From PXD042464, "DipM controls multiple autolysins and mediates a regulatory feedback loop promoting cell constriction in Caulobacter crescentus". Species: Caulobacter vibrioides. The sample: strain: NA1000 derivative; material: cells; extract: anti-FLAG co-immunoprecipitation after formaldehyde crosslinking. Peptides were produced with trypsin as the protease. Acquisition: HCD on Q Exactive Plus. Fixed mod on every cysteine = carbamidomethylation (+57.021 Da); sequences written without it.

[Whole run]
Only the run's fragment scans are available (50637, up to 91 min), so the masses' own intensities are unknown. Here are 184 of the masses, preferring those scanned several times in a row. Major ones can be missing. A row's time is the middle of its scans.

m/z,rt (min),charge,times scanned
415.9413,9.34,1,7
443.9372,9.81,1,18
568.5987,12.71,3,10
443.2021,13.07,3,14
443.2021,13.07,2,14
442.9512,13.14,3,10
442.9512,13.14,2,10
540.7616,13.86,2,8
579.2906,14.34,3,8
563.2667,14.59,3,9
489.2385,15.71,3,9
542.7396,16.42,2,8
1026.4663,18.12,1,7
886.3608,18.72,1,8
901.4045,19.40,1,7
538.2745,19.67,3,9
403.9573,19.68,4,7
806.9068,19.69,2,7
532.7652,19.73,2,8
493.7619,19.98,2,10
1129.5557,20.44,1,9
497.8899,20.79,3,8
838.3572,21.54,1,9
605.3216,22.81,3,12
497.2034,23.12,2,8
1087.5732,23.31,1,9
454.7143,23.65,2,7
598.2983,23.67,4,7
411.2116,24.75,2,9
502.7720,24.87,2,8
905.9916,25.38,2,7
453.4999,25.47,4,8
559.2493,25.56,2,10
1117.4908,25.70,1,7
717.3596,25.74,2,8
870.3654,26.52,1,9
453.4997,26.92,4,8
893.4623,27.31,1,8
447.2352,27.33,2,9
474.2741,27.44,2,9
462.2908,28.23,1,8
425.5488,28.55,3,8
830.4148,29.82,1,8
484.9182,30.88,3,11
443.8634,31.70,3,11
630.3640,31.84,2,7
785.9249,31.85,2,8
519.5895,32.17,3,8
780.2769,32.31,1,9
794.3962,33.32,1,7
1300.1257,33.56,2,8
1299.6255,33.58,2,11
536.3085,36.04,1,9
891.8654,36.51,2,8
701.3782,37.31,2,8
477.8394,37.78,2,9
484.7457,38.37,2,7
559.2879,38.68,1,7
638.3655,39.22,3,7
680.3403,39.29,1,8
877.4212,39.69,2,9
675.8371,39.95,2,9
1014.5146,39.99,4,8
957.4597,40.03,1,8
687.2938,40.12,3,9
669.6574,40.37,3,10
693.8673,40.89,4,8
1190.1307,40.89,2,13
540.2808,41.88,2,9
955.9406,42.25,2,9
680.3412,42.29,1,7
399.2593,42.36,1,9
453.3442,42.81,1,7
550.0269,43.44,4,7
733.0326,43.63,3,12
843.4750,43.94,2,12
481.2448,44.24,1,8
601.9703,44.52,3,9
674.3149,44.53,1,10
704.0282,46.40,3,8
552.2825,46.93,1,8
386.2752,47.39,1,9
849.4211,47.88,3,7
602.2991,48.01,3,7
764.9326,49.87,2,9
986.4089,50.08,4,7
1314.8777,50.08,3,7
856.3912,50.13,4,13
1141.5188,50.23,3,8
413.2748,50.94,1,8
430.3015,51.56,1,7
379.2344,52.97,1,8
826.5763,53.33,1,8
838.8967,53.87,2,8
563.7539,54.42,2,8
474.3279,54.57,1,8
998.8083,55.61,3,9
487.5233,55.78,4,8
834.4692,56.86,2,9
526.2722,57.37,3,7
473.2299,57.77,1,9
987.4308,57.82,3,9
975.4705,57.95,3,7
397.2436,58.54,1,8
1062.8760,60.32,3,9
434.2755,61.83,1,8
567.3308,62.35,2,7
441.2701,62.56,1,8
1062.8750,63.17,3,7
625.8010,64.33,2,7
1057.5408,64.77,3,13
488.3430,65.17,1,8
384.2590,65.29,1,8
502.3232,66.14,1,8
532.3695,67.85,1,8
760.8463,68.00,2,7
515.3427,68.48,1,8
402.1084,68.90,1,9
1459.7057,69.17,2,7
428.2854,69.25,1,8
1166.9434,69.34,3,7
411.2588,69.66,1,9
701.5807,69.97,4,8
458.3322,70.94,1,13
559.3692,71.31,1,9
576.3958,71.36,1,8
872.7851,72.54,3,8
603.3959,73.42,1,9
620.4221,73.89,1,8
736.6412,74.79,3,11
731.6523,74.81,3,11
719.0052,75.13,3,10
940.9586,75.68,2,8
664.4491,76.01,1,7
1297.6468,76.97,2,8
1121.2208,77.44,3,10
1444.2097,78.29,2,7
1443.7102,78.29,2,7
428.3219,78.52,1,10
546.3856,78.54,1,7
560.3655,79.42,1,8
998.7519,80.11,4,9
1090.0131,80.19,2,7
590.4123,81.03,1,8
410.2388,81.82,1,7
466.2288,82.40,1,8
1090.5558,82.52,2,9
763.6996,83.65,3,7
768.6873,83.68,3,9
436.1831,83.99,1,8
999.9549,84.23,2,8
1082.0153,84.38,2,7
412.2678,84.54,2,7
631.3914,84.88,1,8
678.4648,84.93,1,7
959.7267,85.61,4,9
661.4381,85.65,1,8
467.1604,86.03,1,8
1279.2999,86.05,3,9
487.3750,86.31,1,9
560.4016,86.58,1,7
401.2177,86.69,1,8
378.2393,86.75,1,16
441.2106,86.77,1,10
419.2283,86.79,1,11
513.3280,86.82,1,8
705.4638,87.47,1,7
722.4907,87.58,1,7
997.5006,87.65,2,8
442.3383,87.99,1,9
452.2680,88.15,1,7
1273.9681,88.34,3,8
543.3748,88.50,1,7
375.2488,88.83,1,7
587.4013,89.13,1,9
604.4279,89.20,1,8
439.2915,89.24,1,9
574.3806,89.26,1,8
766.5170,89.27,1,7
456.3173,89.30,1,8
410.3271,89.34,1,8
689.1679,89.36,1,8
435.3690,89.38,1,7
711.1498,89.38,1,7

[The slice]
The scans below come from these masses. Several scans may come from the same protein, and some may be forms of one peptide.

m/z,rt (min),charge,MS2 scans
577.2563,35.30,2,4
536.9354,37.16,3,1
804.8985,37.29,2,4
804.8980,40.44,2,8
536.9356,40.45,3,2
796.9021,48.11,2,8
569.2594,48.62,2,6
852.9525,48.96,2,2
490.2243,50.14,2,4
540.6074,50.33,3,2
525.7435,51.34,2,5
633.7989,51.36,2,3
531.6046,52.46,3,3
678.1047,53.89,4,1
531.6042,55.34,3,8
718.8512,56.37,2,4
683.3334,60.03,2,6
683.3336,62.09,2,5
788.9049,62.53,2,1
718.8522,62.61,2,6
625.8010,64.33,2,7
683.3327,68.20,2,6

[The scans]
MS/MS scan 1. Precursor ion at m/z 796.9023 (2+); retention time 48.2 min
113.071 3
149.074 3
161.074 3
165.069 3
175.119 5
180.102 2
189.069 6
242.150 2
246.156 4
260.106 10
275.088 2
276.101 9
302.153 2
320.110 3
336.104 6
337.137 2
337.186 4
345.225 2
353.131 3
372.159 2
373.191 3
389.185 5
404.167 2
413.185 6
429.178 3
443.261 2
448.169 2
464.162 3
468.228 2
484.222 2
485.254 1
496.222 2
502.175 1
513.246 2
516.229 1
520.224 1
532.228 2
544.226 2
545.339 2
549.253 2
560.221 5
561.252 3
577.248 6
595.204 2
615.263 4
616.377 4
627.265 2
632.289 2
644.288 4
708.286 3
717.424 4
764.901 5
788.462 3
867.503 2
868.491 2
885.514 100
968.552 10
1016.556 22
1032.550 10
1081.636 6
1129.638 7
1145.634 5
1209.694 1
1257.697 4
Ion assignments: a2 at 161.074 | y1 at 175.119 | b2 at 189.069 | int QL at 242.150 | y2 at 246.156 | int M[Oxidation]Q at 276.101 | b3 at 336.104 | y3 at 345.225 | int QLM at 373.191 | int M[Oxidation]QL at 389.185 | y9²⁺ at 443.261 | b4 at 464.162 | b5-CH4SO at 513.246 | int MM[Oxidation]QL at 520.224 | y5 at 545.339 | a5 at 549.253 | b5-NH3 at 560.221 | b5 at 577.248 | y6 at 616.377 | b6-CH4SO at 644.288 | b6 at 708.286 | y7 at 717.424 | precursor-CH4SO²⁺ at 764.901 | y8 at 788.462 | y9-H2O at 867.503 | y9-NH3 at 868.491 | y9 at 885.514 | y10 at 1016.556 | y11 at 1129.638 | y12 at 1257.697
Potential peptides:
1) GMM[Oxidation]QLMPATASLVAR: 95%
Source protein: Soluble lytic murein transglycosylase SdpA (sdpA, A0A0H3C7P1)

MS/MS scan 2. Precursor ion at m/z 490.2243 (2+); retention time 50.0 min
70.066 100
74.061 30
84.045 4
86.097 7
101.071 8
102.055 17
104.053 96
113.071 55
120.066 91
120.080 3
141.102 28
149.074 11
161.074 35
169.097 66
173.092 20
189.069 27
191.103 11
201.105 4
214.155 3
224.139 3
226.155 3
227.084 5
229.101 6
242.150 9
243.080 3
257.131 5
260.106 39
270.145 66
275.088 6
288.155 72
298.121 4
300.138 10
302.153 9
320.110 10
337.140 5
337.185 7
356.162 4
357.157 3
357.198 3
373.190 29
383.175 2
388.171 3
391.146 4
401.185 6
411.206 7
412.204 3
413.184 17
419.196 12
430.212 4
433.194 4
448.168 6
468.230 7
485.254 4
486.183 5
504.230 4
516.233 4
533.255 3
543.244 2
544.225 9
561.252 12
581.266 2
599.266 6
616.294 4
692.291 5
Ion assignments: Imm-P at 70.066 | Imm-T at 74.061 | Imm-Q-NH3 at 84.045 | Imm-L/I at 86.097 | Imm-Q at 101.071 | y1-H2O at 102.055 | Imm-M at 104.053 | y1 at 120.066 | int PA-CO at 141.102 | a2 at 161.074 | int PA at 169.097 | y2-H2O at 173.092 | b2 at 189.069 | y2 at 191.103 | int MP-CO at 201.105 | int QL-CO at 214.155 | int MP at 229.101 | int QL at 242.150 | int MQ at 260.106 | y3-H2O at 270.145 | y3 at 288.155 | int MPA at 300.138 | b3 at 320.110 | int MQL at 373.190 | int MMQ at 391.146 | y4-H2O at 401.185 | y4 at 419.196 | b4 at 448.168 | int MMQL at 504.230 | a5 at 533.255 | b5-H2O at 543.244 | b5-NH3 at 544.225 | b5 at 561.252 | b6 at 692.291
Potential peptides:
1) GMMQLMPAT: 99%
Source protein: Soluble lytic murein transglycosylase SdpA (sdpA, A0A0H3C7P1)

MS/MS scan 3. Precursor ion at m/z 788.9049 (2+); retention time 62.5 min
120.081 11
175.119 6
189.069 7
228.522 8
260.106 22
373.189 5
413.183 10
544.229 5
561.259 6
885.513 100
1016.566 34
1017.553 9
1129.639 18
Compared with scan 1, this peptide measures about 15.99 Da lighter. Shared peaks include scan 1's b2, y1, y9, y10 and y11. Moved by the same mass: scan 1's b5 to 561.259.
Ion assignments: y1 at 175.119 | b2 at 189.069 | int MQ at 260.106 | int MQL at 373.189 | b5-NH3 at 544.229 | b5 at 561.259 | y9 at 885.513 | y10 at 1016.566 | y11 at 1129.639
Potential peptides:
1) GMMQLMPATASLVAR: 90%
Source protein: Soluble lytic murein transglycosylase SdpA (sdpA, A0A0H3C7P1)

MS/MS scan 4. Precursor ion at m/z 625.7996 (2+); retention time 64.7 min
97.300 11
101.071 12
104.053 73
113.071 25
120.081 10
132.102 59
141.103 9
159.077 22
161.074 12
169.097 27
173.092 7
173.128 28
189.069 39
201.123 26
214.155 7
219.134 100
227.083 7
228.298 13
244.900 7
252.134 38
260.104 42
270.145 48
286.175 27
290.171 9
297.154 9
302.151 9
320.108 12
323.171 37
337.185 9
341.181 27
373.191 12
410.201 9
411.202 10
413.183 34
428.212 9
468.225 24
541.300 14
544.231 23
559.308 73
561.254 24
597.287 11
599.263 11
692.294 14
Against scan 2, this peptide measures about 271.15 Da heavier. The peaks in common include scan 2's b2, b3, b5 and b6. Moved by the same mass: that scan's y3 to 559.308 (y6 here).
Ion assignments: Imm-Q at 101.071 | Imm-M at 104.053 | y1 at 132.102 | int PA-CO at 141.103 | int AS at 159.077 | a2 at 161.074 | int PA at 169.097 | int AT at 173.092 | b2 at 189.069 | y2-H2O at 201.123 | y2 at 219.134 | int PAT-H2O at 252.134 | int MQ at 260.104 | int PAT at 270.145 | y3 at 290.171 | b3 at 320.108 | int PATA at 341.181 | int MQL at 373.191 | int PATAS at 428.212 | y6-H2O at 541.300 | b5-NH3 at 544.231 | y6 at 559.308 | b5 at 561.254 | b6 at 692.294
Potential peptides:
1) GMMQLMPATASL: 99%
Source protein: Soluble lytic murein transglycosylase SdpA (sdpA, A0A0H3C7P1)

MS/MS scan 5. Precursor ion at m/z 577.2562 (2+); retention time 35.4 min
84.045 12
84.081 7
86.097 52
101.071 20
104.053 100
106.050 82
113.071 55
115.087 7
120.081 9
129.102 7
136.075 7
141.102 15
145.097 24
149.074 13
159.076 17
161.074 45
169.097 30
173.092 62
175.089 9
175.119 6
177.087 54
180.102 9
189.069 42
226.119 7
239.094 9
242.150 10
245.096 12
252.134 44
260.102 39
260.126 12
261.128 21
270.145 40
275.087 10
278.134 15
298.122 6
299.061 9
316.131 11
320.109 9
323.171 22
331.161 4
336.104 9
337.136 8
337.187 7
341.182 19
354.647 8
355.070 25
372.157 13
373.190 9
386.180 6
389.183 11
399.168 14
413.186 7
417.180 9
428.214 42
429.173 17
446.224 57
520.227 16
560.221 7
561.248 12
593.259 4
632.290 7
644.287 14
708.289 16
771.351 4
Against scan 1, the neutral mass is about 439.29 Da lighter. Recurring here: scan 1's b2 and b6. Shifted by that mass: that scan's y5 to 106.050 (y1 here), y6 to 177.087 (y2 here), y7 to 278.134 (y3 here), y9 to 446.224 (y5 here).
Ion assignments: Imm-Q-NH3 at 84.045 | Imm-L/I at 86.097 | Imm-Q at 101.071 | Imm-M at 104.053 | y1 at 106.050 | int PA-CO at 141.102 | int AT-CO at 145.097 | y2-H2O at 159.076 | a2 at 161.074 | int PA at 169.097 | int AT at 173.092 | y2 at 177.087 | b2 at 189.069 | int QL at 242.150 | int M[Oxidation]P at 245.096 | int PAT-H2O at 252.134 | y3-H2O at 260.126 | int LM[Oxidation] at 261.128 | int PAT at 270.145 | y3 at 278.134 | int M[Oxidation]PA at 316.131 | b3 at 320.109 | y4-H2O at 331.161 | int PATA at 341.182 | int MQL at 373.190 | int QLM[Oxidation] at 389.183 | int M[Oxidation]PAT at 417.180 | y5-H2O at 428.214 | y5 at 446.224 | int MQLM[Oxidation] at 520.227 | b5 at 561.248 | y6 at 593.259 | b6-CH4SO at 644.287 | b6 at 708.289
Potential peptides:
1) GMMQLM[Oxidation]PATAS: 85%
2) GMM[Oxidation]QLMPATAS: 10%
These differ only in where the modification sits.
Source protein: Soluble lytic murein transglycosylase SdpA (sdpA, A0A0H3C7P1)

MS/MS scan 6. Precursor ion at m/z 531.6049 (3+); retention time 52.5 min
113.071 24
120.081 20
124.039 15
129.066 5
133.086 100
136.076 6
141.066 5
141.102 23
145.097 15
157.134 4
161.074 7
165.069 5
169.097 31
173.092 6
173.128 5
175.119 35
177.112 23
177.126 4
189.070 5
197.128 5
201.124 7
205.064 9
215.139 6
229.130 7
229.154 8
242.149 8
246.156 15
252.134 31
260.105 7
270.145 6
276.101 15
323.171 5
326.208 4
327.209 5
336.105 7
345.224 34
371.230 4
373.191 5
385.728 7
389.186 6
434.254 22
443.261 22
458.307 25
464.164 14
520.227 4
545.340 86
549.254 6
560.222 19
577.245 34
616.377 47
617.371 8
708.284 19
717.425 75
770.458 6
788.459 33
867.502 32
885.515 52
The same neutral mass as scan 1, in a different charge state, but 4 min later. A modification may sit on another residue here, which would move the fragments between the two sites. Recurring here: that scan's y2, y3, y5, y6, y7, y8, y9 and y9²⁺.
Ion assignments: b2-CH4SO at 141.066 | int PA-CO at 141.102 | int AT-CO at 145.097 | int PA at 169.097 | int AT at 173.092 | int SL-CO at 173.128 | y1 at 175.119 | int SL at 201.124 | b2 at 205.064 | y2-NH3 at 229.130 | int QL at 242.149 | y2 at 246.156 | int PAT-H2O at 252.134 | int MQ at 260.105 | int PAT at 270.145 | b3 at 336.105 | y3 at 345.224 | int ASLV at 371.230 | int MQL at 373.191 | y8-H2O²⁺ at 385.728 | y9-H2O²⁺ at 434.254 | y9²⁺ at 443.261 | y4 at 458.307 | b4 at 464.164 | int M[Oxidation]MQL at 520.227 | y5 at 545.340 | a5 at 549.254 | b5-NH3 at 560.222 | b5 at 577.245 | y6 at 616.377 | b6 at 708.284 | y7 at 717.425 | y8-H2O at 770.458 | y8 at 788.459 | y9-H2O at 867.502 | y9 at 885.515
Potential peptides:
1) GM[Oxidation]MQLMPATASLVAR: 50%
2) GMM[Oxidation]QLMPATASLVAR: 45%
These differ only in where the modification sits.
Source protein: Soluble lytic murein transglycosylase SdpA (sdpA, A0A0H3C7P1)

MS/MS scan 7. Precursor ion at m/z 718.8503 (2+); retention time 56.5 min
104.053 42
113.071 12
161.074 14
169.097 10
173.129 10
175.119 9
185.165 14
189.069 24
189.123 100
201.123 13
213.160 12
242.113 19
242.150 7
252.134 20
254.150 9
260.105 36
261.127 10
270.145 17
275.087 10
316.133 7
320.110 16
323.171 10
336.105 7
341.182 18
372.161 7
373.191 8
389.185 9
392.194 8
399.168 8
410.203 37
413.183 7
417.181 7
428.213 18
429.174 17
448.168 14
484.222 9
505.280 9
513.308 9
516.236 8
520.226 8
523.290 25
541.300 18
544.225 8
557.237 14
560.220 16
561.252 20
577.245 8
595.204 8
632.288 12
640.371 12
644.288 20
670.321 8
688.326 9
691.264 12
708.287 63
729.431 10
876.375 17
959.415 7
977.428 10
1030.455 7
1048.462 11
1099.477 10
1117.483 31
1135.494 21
Relative to scan 1, this peptide measures about 156.10 Da lighter. Shared peaks include scan 1's b2 and b6. Shifted by that mass: scan 1's y3 to 189.123 (y2 here).
Ion assignments: Imm-M at 104.053 | a2 at 161.074 | int PA at 169.097 | int SL-CO at 173.129 | int LV-CO at 185.165 | b2 at 189.069 | y2 at 189.123 | int SL at 201.123 | int LV at 213.160 | int QL at 242.150 | int PAT-H2O at 252.134 | int MQ at 260.105 | int LM[Oxidation] at 261.127 | int PAT at 270.145 | int M[Oxidation]PA at 316.133 | b3 at 320.110 | int PATA at 341.182 | int MQL at 373.191 | int QLM[Oxidation] at 389.185 | int M[Oxidation]PAT at 417.181 | int PATAS at 428.213 | b4 at 448.168 | int MQLM[Oxidation] at 520.226 | int PATASL at 541.300 | b5-NH3 at 544.225 | b5 at 561.252 | b6-CH4SO at 644.288 | b6-NH3 at 691.264 | b6 at 708.287 | b8 at 876.375 | b9-H2O at 959.415 | b9 at 977.428 | b10-H2O at 1030.455 | b10 at 1048.462 | b11-H2O at 1117.483 | b11 at 1135.494
Potential peptides:
1) GMMQLM[Oxidation]PATASLVA: 99%
Source protein: Soluble lytic murein transglycosylase SdpA (sdpA, A0A0H3C7P1)

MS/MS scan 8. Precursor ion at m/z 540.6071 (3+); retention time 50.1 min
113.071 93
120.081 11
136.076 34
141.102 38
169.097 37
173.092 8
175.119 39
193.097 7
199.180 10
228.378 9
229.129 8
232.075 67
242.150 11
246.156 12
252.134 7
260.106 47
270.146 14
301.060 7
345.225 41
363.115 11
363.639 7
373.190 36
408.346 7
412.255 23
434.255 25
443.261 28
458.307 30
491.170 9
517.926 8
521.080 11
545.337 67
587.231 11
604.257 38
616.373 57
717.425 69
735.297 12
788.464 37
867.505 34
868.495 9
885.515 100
Compared with scan 3, the neutral mass is about 43.00 Da heavier. Recurring here: that scan's y1 and y9. Shifted by that mass: scan 3's b2 to 232.075, b5 to 604.257.
Ion assignments: int PA-CO at 141.102 | int PA at 169.097 | int AT at 173.092 | y1 at 175.119 | y2-NH3 at 229.129 | b2 at 232.075 | int QL at 242.150 | y2 at 246.156 | int PAT-H2O at 252.134 | int MQ at 260.106 | int PAT at 270.146 | y3 at 345.225 | b3 at 363.115 | int MQL at 373.190 | y9-H2O²⁺ at 434.255 | y9²⁺ at 443.261 | y4 at 458.307 | b4 at 491.170 | y5 at 545.337 | b5-NH3 at 587.231 | b5 at 604.257 | y6 at 616.373 | y7 at 717.425 | b6 at 735.297 | y8 at 788.464 | y9-H2O at 867.505 | y9-NH3 at 868.495 | y9 at 885.515
Potential peptides:
1) [Carbamyl]-GMMQLMPATASLVAR: 75%
Source protein: Soluble lytic murein transglycosylase SdpA (sdpA, A0A0H3C7P1), if the peptide is right

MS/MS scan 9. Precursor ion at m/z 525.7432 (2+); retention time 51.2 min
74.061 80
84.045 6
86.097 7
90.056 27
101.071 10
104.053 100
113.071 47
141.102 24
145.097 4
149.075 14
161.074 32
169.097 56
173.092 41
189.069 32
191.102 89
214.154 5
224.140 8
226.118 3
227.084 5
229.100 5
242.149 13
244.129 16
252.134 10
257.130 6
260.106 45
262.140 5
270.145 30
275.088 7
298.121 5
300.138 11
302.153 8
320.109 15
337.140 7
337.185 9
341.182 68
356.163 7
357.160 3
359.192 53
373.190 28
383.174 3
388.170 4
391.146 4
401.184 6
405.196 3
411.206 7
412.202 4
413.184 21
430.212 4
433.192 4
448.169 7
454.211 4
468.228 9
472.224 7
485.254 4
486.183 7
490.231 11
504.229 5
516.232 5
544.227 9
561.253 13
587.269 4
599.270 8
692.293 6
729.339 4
Compared with scan 2, this peptide measures about 71.04 Da heavier. Recurring here: scan 2's b2, b3, b4, b5 and b6. Shifted by that mass: that scan's y1 to 191.102 (y2 here), y2 to 262.140 (y3 here), y3 to 359.192 (y4 here), y4 to 490.231 (y5 here).
Ion assignments: Imm-T at 74.061 | Imm-Q-NH3 at 84.045 | Imm-L/I at 86.097 | y1 at 90.056 | Imm-Q at 101.071 | Imm-M at 104.053 | int PA-CO at 141.102 | a2 at 161.074 | int PA at 169.097 | y2-H2O at 173.092 | b2 at 189.069 | y2 at 191.102 | int QL-CO at 214.154 | int MP at 229.100 | int QL at 242.149 | y3-H2O at 244.129 | int PAT-H2O at 252.134 | int MQ at 260.106 | y3 at 262.140 | int PAT at 270.145 | int MPA at 300.138 | b3 at 320.109 | y4-H2O at 341.182 | y4 at 359.192 | int MQL at 373.190 | int MMQ at 391.146 | int MPAT at 401.184 | b4 at 448.169 | y5-H2O at 472.224 | y5 at 490.231 | int MMQL at 504.229 | b5-NH3 at 544.227 | b5 at 561.253 | b6 at 692.293
Potential peptides:
1) GMMQLMPATA: 99%
Source protein: Soluble lytic murein transglycosylase SdpA (sdpA, A0A0H3C7P1)

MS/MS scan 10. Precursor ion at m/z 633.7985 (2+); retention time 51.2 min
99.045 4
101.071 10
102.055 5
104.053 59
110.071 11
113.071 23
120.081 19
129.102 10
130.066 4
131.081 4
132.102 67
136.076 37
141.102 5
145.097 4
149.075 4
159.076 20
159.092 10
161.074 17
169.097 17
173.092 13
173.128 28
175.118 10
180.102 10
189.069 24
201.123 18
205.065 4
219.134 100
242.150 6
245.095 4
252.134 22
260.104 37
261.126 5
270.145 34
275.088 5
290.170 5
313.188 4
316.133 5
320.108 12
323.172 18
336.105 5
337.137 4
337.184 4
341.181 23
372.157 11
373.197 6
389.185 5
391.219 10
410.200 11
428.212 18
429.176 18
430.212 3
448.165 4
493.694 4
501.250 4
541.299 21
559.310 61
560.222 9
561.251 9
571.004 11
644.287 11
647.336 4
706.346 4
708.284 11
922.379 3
Against scan 4, this peptide measures about 16.00 Da heavier. Shared peaks include that scan's b2, b3, b5, y1, y2, y3 and y6. Shifted by that mass: scan 4's b6 to 708.284.
Ion assignments: Imm-Q at 101.071 | Imm-M at 104.053 | int AS-CO at 131.081 | y1 at 132.102 | int PA-CO at 141.102 | int AT-CO at 145.097 | int AS at 159.076 | a2 at 161.074 | int PA at 169.097 | int AT at 173.092 | b2 at 189.069 | y2-H2O at 201.123 | y2 at 219.134 | int QL at 242.150 | int M[Oxidation]P at 245.095 | int PAT-H2O at 252.134 | int MQ at 260.104 | int LM[Oxidation] at 261.126 | int PAT at 270.145 | y3 at 290.170 | int M[Oxidation]PA at 316.133 | b3 at 320.108 | int PATA at 341.181 | int QLM[Oxidation] at 389.185 | y4 at 391.219 | int PATAS at 428.212 | b4 at 448.165 | y6-H2O at 541.299 | y6 at 559.310 | b5 at 561.251 | b6-CH4SO at 644.287 | y7 at 706.346 | b6 at 708.284
Potential peptides:
1) GMMQLM[Oxidation]PATASL: 99%
Source protein: Soluble lytic murein transglycosylase SdpA (sdpA, A0A0H3C7P1)

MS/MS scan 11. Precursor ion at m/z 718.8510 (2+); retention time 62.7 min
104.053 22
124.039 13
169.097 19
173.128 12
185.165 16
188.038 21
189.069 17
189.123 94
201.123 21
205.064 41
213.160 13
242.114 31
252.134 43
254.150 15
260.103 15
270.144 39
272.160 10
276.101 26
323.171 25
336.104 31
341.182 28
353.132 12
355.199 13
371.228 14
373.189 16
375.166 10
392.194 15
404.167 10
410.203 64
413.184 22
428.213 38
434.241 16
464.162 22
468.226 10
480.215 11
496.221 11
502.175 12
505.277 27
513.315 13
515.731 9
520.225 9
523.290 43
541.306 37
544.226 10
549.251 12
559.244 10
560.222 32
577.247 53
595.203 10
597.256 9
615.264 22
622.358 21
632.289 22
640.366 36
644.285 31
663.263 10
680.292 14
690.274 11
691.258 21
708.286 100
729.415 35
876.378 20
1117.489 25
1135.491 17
Same precursor as scan 7, but 6 min later. A modification may sit on another residue here, which would move the fragments between the two sites. Shared peaks include scan 7's b6, b8, b11 and y2.
Ion assignments: Imm-M at 104.053 | y2 at 189.123 | b2 at 205.064 | int PAT-H2O at 252.134 | int ASL-H2O at 254.150 | int PAT at 270.144 | int ASL at 272.160 | b3 at 336.104 | int PATA at 341.182 | y4-H2O at 371.228 | int MQL at 373.189 | int PATAS at 428.213 | b4 at 464.162 | int M[Oxidation]MQL at 520.225 | a5 at 549.251 | b5-NH3 at 560.222 | b5 at 577.247 | b6-CH4SO at 644.285 | a6 at 680.292 | b6-H2O at 690.274 | b6-NH3 at 691.258 | b6 at 708.286 | y8 at 729.415 | b8 at 876.378 | b11-H2O at 1117.489 | b11 at 1135.491
Potential peptides:
1) GM[Oxidation]MQLMPATASLVA: 80%
2) GMM[Oxidation]QLMPATASLVA: 20%
These differ only in where the modification sits.
Source protein: Soluble lytic murein transglycosylase SdpA (sdpA, A0A0H3C7P1)

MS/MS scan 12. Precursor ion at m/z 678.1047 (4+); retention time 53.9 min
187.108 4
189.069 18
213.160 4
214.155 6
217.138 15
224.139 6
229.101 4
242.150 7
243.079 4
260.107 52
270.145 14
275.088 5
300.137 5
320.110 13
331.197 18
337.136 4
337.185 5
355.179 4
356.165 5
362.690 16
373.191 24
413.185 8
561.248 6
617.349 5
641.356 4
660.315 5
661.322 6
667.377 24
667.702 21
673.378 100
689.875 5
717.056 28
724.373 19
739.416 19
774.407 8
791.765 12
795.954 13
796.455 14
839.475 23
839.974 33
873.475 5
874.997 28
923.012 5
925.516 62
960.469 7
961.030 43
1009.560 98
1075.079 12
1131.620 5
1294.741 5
Against scan 4, the neutral mass is about 1458.81 Da heavier. The peaks in common include that scan's b2, b3 and b5.
Ion assignments: b2 at 189.069 | int LV at 213.160 | int QL-CO at 214.155 | int MP at 229.101 | int QL at 242.150 | int MQ at 260.107 | int PAT at 270.145 | int MPA at 300.137 | b3 at 320.110 | y6²⁺ at 362.690 | int MQL at 373.191 | b5 at 561.248 | y17³⁺ at 617.349 | y19³⁺ at 673.378 | y12²⁺ at 689.875 | y20³⁺ at 717.056 | y6 at 724.373 | y13²⁺ at 739.416 | y14²⁺ at 795.954 | y14²⁺ isotope at 796.455 | y15²⁺ at 839.475 | y15²⁺ isotope at 839.974 | y16²⁺ at 874.997 | y17²⁺ at 925.516 | y18²⁺ at 961.030 | y19²⁺ at 1009.560 | y20²⁺ at 1075.079 | y21²⁺ at 1131.620
Potential peptides:
1) GMMQLMPATASLVARKLGEPHSIDR: 99%
Source protein: Soluble lytic murein transglycosylase SdpA (sdpA, A0A0H3C7P1)

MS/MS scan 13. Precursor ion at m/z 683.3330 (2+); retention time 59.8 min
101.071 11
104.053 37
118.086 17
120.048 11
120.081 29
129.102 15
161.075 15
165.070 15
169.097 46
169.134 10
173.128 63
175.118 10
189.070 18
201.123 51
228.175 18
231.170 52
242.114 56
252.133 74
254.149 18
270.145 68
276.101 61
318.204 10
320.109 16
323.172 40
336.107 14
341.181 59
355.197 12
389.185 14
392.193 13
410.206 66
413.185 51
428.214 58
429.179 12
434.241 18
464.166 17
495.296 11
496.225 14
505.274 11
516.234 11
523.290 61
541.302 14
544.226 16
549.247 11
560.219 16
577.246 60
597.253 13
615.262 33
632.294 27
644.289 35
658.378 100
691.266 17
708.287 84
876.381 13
Relative to scan 7, the neutral mass is about 71.03 Da lighter. Recurring here: that scan's b2, b6 and b8. Shifted by that mass: that scan's y2 to 118.086 (y1 here).
Ion assignments: Imm-Q at 101.071 | Imm-M at 104.053 | y1 at 118.086 | a2 at 161.075 | b2 at 189.070 | y2 at 231.170 | int PAT-H2O at 252.133 | int PAT at 270.145 | y3 at 318.204 | b3 at 336.107 | int PATA at 341.181 | int M[Oxidation]QL at 389.185 | int PATAS at 428.214 | b4 at 464.166 | int PATASL at 541.302 | b5-NH3 at 560.219 | b5 at 577.246 | b6-CH4SO at 644.289 | y7 at 658.378 | b6-NH3 at 691.266 | b6 at 708.287 | b8 at 876.381
Potential peptides:
1) GMM[Oxidation]QLMPATASLV: 90%
2) GM[Oxidation]MQLMPATASLV: 10%
These differ only in where the modification sits.
Source protein: Soluble lytic murein transglycosylase SdpA (sdpA, A0A0H3C7P1)

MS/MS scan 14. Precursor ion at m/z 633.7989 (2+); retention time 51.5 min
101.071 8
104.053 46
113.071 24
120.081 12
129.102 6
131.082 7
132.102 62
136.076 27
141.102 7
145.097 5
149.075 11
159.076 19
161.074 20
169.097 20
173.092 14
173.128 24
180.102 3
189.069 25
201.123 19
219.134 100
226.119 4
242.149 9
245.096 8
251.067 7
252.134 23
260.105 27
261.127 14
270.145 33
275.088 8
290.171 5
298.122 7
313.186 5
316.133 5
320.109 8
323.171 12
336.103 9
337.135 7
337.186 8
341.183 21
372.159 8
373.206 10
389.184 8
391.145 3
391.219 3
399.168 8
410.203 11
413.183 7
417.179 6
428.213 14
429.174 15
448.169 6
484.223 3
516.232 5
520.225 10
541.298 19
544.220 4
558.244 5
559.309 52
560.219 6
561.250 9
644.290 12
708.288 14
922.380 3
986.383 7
Same precursor as scan 10 and at about the same time. The peaks in common include that scan's b4, b5, b6, y1, y2, y3, y4 and y6.
Ion assignments: Imm-Q at 101.071 | Imm-M at 104.053 | int AS-CO at 131.082 | y1 at 132.102 | int PA-CO at 141.102 | int AT-CO at 145.097 | int AS at 159.076 | a2 at 161.074 | int PA at 169.097 | int AT at 173.092 | b2 at 189.069 | y2-H2O at 201.123 | y2 at 219.134 | int QL at 242.149 | int M[Oxidation]P at 245.096 | int PAT-H2O at 252.134 | int MQ at 260.105 | int LM[Oxidation] at 261.127 | int PAT at 270.145 | y3 at 290.171 | int M[Oxidation]PA at 316.133 | b3 at 320.109 | int PATA at 341.183 | y4-H2O at 373.206 | int QLM[Oxidation] at 389.184 | int MMQ at 391.145 | y4 at 391.219 | int M[Oxidation]PAT at 417.179 | int PATAS at 428.213 | b4 at 448.169 | int MQLM[Oxidation] at 520.225 | y6-H2O at 541.298 | b5-NH3 at 544.220 | y6 at 559.309 | b5 at 561.250 | b6-CH4SO at 644.290 | b6 at 708.288
Potential peptides:
1) GMMQLM[Oxidation]PATASL: 99%
Source protein: Soluble lytic murein transglycosylase SdpA (sdpA, A0A0H3C7P1)

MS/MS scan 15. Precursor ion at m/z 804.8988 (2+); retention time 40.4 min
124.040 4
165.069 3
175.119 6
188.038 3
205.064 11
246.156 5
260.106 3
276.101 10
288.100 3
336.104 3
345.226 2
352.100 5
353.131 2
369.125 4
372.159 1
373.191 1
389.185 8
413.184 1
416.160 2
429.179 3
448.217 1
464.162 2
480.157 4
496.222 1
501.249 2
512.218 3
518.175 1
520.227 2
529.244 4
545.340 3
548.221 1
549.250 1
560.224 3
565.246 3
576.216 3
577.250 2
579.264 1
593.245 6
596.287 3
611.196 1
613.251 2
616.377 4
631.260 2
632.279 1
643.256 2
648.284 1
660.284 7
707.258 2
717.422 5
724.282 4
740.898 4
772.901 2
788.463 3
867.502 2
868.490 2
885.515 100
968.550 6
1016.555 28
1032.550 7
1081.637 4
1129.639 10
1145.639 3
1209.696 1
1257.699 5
Compared with scan 1, the neutral mass is about 15.99 Da heavier. Shared peaks include scan 1's y5, y6, y7, y8, y9, y10, y11 and y12. Shifted by that mass: that scan's b2 to 205.064, b3 to 352.100, b4 to 480.157, b5 to 593.245, b6 to 724.282.
Ion assignments: y1 at 175.119 | b2 at 205.064 | y2 at 246.156 | int M[Oxidation]Q at 276.101 | b3-CH4SO at 288.100 | y3 at 345.226 | b3 at 352.100 | int QLM at 373.191 | int M[Oxidation]QL at 389.185 | b4-CH4SO at 416.160 | b4 at 480.157 | int M[Oxidation]QLM at 520.227 | b5-CH4SO at 529.244 | y5 at 545.340 | a5 at 565.246 | b5-NH3 at 576.216 | b5 at 593.245 | y6 at 616.377 | b6-CH4SO at 660.284 | b6-NH3 at 707.258 | y7 at 717.422 | b6 at 724.282 | precursor-CH4SO²⁺ at 772.901 | y8 at 788.463 | y9-H2O at 867.502 | y9-NH3 at 868.490 | y9 at 885.515 | y10 at 1016.555 | y11 at 1129.639 | y12 at 1257.699
Potential peptides:
1) GM[Oxidation]M[Oxidation]QLMPATASLVAR: 99%
Source protein: Soluble lytic murein transglycosylase SdpA (sdpA, A0A0H3C7P1)

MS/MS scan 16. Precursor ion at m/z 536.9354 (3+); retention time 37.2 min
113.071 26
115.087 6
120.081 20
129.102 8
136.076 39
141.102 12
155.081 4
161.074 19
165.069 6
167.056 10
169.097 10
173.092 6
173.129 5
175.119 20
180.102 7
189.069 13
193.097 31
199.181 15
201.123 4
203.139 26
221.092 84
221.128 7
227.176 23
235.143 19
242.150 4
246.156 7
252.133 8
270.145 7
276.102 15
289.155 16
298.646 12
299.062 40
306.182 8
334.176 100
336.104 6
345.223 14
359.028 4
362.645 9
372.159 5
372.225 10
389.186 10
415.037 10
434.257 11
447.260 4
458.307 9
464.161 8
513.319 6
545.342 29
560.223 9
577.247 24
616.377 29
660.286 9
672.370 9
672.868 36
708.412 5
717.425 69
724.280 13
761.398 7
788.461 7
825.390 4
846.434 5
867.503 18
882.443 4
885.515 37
The same neutral mass as scan 15, in a different charge state, but 3 min earlier. A modification may sit on another residue here, which would move the fragments between the two sites. Shared peaks include that scan's y1, y2, y3, y5, y6, y7, y8 and y9.
Ion assignments: a2 at 161.074 | y1 at 175.119 | b2 at 189.069 | y2 at 246.156 | int PAT-H2O at 252.133 | int PAT at 270.145 | b3 at 336.104 | y3 at 345.223 | int M[Oxidation]QL at 389.186 | y9-H2O²⁺ at 434.257 | y4 at 458.307 | b4 at 464.161 | y5 at 545.342 | b5-NH3 at 560.223 | b5 at 577.247 | y6 at 616.377 | b6-CH4SO at 660.286 | y7 at 717.425 | b6 at 724.280 | y8 at 788.461 | y9-H2O at 867.503 | y9 at 885.515
Potential peptides:
1) GMM[Oxidation]QLM[Oxidation]PATASLVAR: 95%
Source protein: Soluble lytic murein transglycosylase SdpA (sdpA, A0A0H3C7P1)

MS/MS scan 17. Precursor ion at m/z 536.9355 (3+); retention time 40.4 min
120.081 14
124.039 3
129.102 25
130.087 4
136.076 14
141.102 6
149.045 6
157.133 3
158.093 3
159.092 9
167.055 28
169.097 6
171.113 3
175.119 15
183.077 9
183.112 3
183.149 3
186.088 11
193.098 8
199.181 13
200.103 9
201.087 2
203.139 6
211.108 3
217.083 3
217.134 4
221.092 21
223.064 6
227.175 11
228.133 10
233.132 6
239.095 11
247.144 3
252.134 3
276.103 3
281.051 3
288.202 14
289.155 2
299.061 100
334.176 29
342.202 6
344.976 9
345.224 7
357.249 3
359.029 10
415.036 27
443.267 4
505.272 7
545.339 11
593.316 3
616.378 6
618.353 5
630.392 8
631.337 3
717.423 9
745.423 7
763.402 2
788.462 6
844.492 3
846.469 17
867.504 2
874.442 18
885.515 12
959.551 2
Ion assignments: y1-NH3 at 158.093 | y1 at 175.119 | y3 at 345.224 | y5 at 545.339 | y6 at 616.378 | y7 at 717.423 | y8 at 788.462 | y9-H2O at 867.504 | y9 at 885.515
Potential peptides:
1) GMM[Oxidation]QLM[Oxidation]PATASLVAR: 35%
2) GM[Oxidation]M[Oxidation]QLMPATASLVAR: 30%
3) GM[Oxidation]MQLM[Oxidation]PATASLVAR: 25%
These differ only in where the modification sits.
Source protein: Soluble lytic murein transglycosylase SdpA (sdpA, A0A0H3C7P1)

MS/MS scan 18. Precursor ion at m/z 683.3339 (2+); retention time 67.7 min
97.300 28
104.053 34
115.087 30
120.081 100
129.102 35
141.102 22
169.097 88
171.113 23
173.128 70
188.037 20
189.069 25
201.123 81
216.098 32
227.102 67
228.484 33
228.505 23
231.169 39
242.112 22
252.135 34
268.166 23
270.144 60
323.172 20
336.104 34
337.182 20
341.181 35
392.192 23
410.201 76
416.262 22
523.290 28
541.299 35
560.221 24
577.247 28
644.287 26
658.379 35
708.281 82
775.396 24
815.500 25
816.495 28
The same precursor as scan 13, but 8 min later. Recurring here: that scan's b2, b3, b5, b6, y2 and y7.
Ion assignments: Imm-M at 104.053 | b2 at 189.069 | y2 at 231.169 | int PAT-H2O at 252.135 | int PAT at 270.144 | b3 at 336.104 | int PATA at 341.181 | int PATASL at 541.299 | b5-NH3 at 560.221 | b5 at 577.247 | b6-CH4SO at 644.287 | y7 at 658.379 | b6 at 708.281
Potential peptides:
1) GMM[Oxidation]QLMPATASLV: 55%
2) GM[Oxidation]MQLMPATASLV: 15%
These differ only in where the modification sits.
Source protein: Soluble lytic murein transglycosylase SdpA (sdpA, A0A0H3C7P1), if the peptide is right

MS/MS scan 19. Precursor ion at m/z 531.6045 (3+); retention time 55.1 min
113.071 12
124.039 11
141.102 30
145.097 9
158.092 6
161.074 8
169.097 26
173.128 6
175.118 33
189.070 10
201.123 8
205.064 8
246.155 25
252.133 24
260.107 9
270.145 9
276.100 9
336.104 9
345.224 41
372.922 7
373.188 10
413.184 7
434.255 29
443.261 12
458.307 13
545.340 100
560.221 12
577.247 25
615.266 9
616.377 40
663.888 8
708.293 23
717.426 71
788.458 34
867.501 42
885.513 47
The same neutral mass as scan 1, in a different charge state, but 7 min later. Recurring here: scan 1's y2, y3, y5, y6, y7, y8, y9 and y9²⁺.
Ion assignments: int PA-CO at 141.102 | y1-NH3 at 158.092 | a2 at 161.074 | int PA at 169.097 | int SL-CO at 173.128 | y1 at 175.118 | b2 at 189.070 | int SL at 201.123 | y2 at 246.155 | int PAT-H2O at 252.133 | int PAT at 270.145 | int M[Oxidation]Q at 276.100 | b3 at 336.104 | y3 at 345.224 | int QLM at 373.188 | y9-H2O²⁺ at 434.255 | y9²⁺ at 443.261 | y4 at 458.307 | y5 at 545.340 | b5-NH3 at 560.221 | b5 at 577.247 | y6 at 616.377 | b6 at 708.293 | y7 at 717.426 | y8 at 788.458 | y9-H2O at 867.501 | y9 at 885.513
Potential peptides:
1) GMM[Oxidation]QLMPATASLVAR: 50%
2) GM[Oxidation]MQLMPATASLVAR: 45%
These differ only in where the modification sits.
Source protein: Soluble lytic murein transglycosylase SdpA (sdpA, A0A0H3C7P1)

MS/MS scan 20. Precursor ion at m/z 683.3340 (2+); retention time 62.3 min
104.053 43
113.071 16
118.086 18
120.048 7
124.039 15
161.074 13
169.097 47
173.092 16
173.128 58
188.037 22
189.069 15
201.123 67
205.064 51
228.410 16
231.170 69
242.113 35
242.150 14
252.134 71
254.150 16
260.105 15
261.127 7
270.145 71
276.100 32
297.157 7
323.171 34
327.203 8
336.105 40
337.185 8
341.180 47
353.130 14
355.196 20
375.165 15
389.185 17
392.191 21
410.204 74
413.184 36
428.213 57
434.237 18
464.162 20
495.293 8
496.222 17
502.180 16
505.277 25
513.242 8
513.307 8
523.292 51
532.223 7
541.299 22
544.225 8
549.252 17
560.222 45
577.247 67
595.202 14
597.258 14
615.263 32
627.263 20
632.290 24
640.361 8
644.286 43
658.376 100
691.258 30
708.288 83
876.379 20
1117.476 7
The same precursor as scan 13, but 3 min later. A modification may sit on another residue here, which would move the fragments between the two sites. The peaks in common include that scan's b3, b4, b5, b6, b8, y1, y2 and y7.
Ion assignments: Imm-M at 104.053 | y1 at 118.086 | b2 at 205.064 | y2 at 231.170 | int PAT-H2O at 252.134 | int PAT at 270.145 | b3 at 336.105 | int PATA at 341.180 | int PATAS at 428.213 | b4 at 464.162 | int PATASL at 541.299 | a5 at 549.252 | b5-NH3 at 560.222 | b5 at 577.247 | y7-H2O at 640.361 | b6-CH4SO at 644.286 | y7 at 658.376 | b6-NH3 at 691.258 | b6 at 708.288 | b8 at 876.379 | b11-H2O at 1117.476
Potential peptides:
1) GM[Oxidation]MQLMPATASLV: 80%
2) GMM[Oxidation]QLMPATASLV: 20%
These differ only in where the modification sits.
Source protein: Soluble lytic murein transglycosylase SdpA (sdpA, A0A0H3C7P1)

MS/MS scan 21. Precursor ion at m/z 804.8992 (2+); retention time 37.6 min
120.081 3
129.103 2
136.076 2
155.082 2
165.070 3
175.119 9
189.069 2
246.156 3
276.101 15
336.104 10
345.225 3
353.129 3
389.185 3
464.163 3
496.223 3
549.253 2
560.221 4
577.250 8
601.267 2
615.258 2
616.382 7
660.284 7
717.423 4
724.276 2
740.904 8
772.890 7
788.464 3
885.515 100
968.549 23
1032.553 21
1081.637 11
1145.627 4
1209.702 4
Same neutral mass as scan 16, in a different charge state and at about the same time. The peaks in common include that scan's b6, y1, y2, y3, y6, y7, y8 and y9.
Ion assignments: y1 at 175.119 | b2 at 189.069 | y2 at 246.156 | int M[Oxidation]Q at 276.101 | b3 at 336.104 | y3 at 345.225 | int M[Oxidation]QL at 389.185 | b4 at 464.163 | a5 at 549.253 | b5-NH3 at 560.221 | b5 at 577.250 | y6 at 616.382 | b6-CH4SO at 660.284 | y7 at 717.423 | b6 at 724.276 | y8 at 788.464 | y9 at 885.515 | y10-CH4SO at 968.549 | y10 at 1032.553 | y11-CH4SO at 1081.637 | y11 at 1145.627 | y12-CH4SO at 1209.702
Potential peptides:
1) GMM[Oxidation]QLM[Oxidation]PATASLVAR: 90%
2) GM[Oxidation]MQLM[Oxidation]PATASLVAR: 5%
These differ only in where the modification sits.
Source protein: Soluble lytic murein transglycosylase SdpA (sdpA, A0A0H3C7P1)

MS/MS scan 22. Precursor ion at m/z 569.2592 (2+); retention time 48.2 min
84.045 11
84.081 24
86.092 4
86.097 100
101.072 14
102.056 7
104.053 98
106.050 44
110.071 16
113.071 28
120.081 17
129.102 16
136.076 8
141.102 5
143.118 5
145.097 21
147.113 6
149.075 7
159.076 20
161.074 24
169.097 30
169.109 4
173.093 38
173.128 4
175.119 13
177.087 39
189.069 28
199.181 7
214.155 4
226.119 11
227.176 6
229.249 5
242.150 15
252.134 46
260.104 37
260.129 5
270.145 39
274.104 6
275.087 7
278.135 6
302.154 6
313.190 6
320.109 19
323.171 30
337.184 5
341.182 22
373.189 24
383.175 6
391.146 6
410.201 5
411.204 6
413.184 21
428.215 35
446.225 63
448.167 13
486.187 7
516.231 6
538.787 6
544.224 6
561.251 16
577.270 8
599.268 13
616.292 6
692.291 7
Compared with scan 5, the neutral mass is about 15.99 Da lighter. The peaks in common include scan 5's b2, b3, b5, y1, y2, y3 and y5. Shifted by that mass: scan 5's b6 to 692.291, y6 to 577.270.
Ion assignments: Imm-Q-NH3 at 84.045 | Imm-L/I at 86.097 | Imm-Q at 101.072 | Imm-M at 104.053 | y1 at 106.050 | int PA-CO at 141.102 | int AT-CO at 145.097 | y2-H2O at 159.076 | a2 at 161.074 | int PA at 169.097 | int AT at 173.093 | y2 at 177.087 | b2 at 189.069 | int QL-CO at 214.155 | int QL at 242.150 | int PAT-H2O at 252.134 | int PAT at 270.145 | y3 at 278.135 | b3 at 320.109 | int PATA at 341.182 | int MQL at 373.189 | int MMQ at 391.146 | y5-H2O at 428.215 | y5 at 446.225 | b4 at 448.167 | b5-NH3 at 544.224 | b5 at 561.251 | y6 at 577.270 | b6 at 692.291
Potential peptides:
1) GMMQLMPATAS: 99%
Source protein: Soluble lytic murein transglycosylase SdpA (sdpA, A0A0H3C7P1)

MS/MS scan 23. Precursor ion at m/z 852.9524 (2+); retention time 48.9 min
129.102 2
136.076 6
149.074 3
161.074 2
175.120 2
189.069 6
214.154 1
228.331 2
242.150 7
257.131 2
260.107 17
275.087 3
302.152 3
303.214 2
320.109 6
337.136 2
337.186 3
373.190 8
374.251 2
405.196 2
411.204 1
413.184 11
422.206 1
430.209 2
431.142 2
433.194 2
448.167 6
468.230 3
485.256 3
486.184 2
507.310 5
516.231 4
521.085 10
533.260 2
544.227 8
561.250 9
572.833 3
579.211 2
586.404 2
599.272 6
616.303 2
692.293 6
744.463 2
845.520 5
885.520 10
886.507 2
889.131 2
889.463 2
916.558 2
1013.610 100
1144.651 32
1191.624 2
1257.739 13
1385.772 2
Compared with scan 3, this peptide measures about 128.10 Da heavier. Recurring here: that scan's b2 and b5. Shifted by that mass: scan 3's y1 to 303.214 (y2 here), y9 to 1013.610 (y10 here), y10 to 1144.651 (y11 here), y11 to 1257.739 (y12 here).
Ion assignments: y1-H2O at 129.102 | a2 at 161.074 | b2 at 189.069 | int QL-CO at 214.154 | int QL at 242.150 | int MQ at 260.107 | y2 at 303.214 | b3 at 320.109 | int MQL at 373.190 | y3 at 374.251 | b4-NH3 at 431.142 | b4 at 448.167 | y10²⁺ at 507.310 | a5 at 533.260 | b5-NH3 at 544.227 | b5 at 561.250 | y11²⁺ at 572.833 | y5 at 586.404 | b6 at 692.293 | y8 at 845.520 | y9 at 916.558 | y10 at 1013.610 | y11 at 1144.651 | y12 at 1257.739
Potential peptides:
1) GMMQLMPATASLVARK: 99%
Source protein: Soluble lytic murein transglycosylase SdpA (sdpA, A0A0H3C7P1)

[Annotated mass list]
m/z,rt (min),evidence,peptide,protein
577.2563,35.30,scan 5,GMMQLM[Oxidation]PATAS (site uncertain),sdpA
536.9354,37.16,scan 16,GMM[Oxidation]QLM[Oxidation]PATASLVAR,sdpA
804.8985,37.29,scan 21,GMM[Oxidation]QLM[Oxidation]PATASLVAR (site uncertain),sdpA
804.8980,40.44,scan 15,GM[Oxidation]M[Oxidation]QLMPATASLVAR,sdpA
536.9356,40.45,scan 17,GMM[Oxidation]QLM[Oxidation]PATASLVAR (site uncertain),sdpA
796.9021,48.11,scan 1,GMM[Oxidation]QLMPATASLVAR,sdpA
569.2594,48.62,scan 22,GMMQLMPATAS,sdpA
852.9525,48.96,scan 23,GMMQLMPATASLVARK,sdpA
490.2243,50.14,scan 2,GMMQLMPAT,sdpA
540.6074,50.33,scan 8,[Carbamyl]-GMMQLMPATASLVAR (uncertain),"sdpA, if the peptide is right"
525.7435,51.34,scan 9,GMMQLMPATA,sdpA
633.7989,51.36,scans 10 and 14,GMMQLM[Oxidation]PATASL,sdpA
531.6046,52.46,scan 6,GM[Oxidation]MQLMPATASLVAR (site uncertain),sdpA
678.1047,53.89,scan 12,GMMQLMPATASLVARKLGEPHSIDR,sdpA
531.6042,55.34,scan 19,GMM[Oxidation]QLMPATASLVAR (site uncertain),sdpA
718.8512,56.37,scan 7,GMMQLM[Oxidation]PATASLVA,sdpA
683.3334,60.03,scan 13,GMM[Oxidation]QLMPATASLV (site uncertain),sdpA
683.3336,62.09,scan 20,GM[Oxidation]MQLMPATASLV (site uncertain),sdpA
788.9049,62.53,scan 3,GMMQLMPATASLVAR,sdpA
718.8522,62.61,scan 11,GM[Oxidation]MQLMPATASLVA (site uncertain),sdpA
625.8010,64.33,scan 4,GMMQLMPATASL,sdpA
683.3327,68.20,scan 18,GMM[Oxidation]QLMPATASLV (uncertain),"sdpA, if the peptide is right"

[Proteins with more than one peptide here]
- Scans 1, 2, 3, 4, 5, 6, 7, 9, 10, 11, 12, 13, 14, 15, 16, 17, 19, 20, 21, 22 and 23: 9 peptides of Soluble lytic murein transglycosylase SdpA (sdpA, A0A0H3C7P1). These scans cover residues 554-578 of its 699 residues. Scans 8 and 18 may belong here too.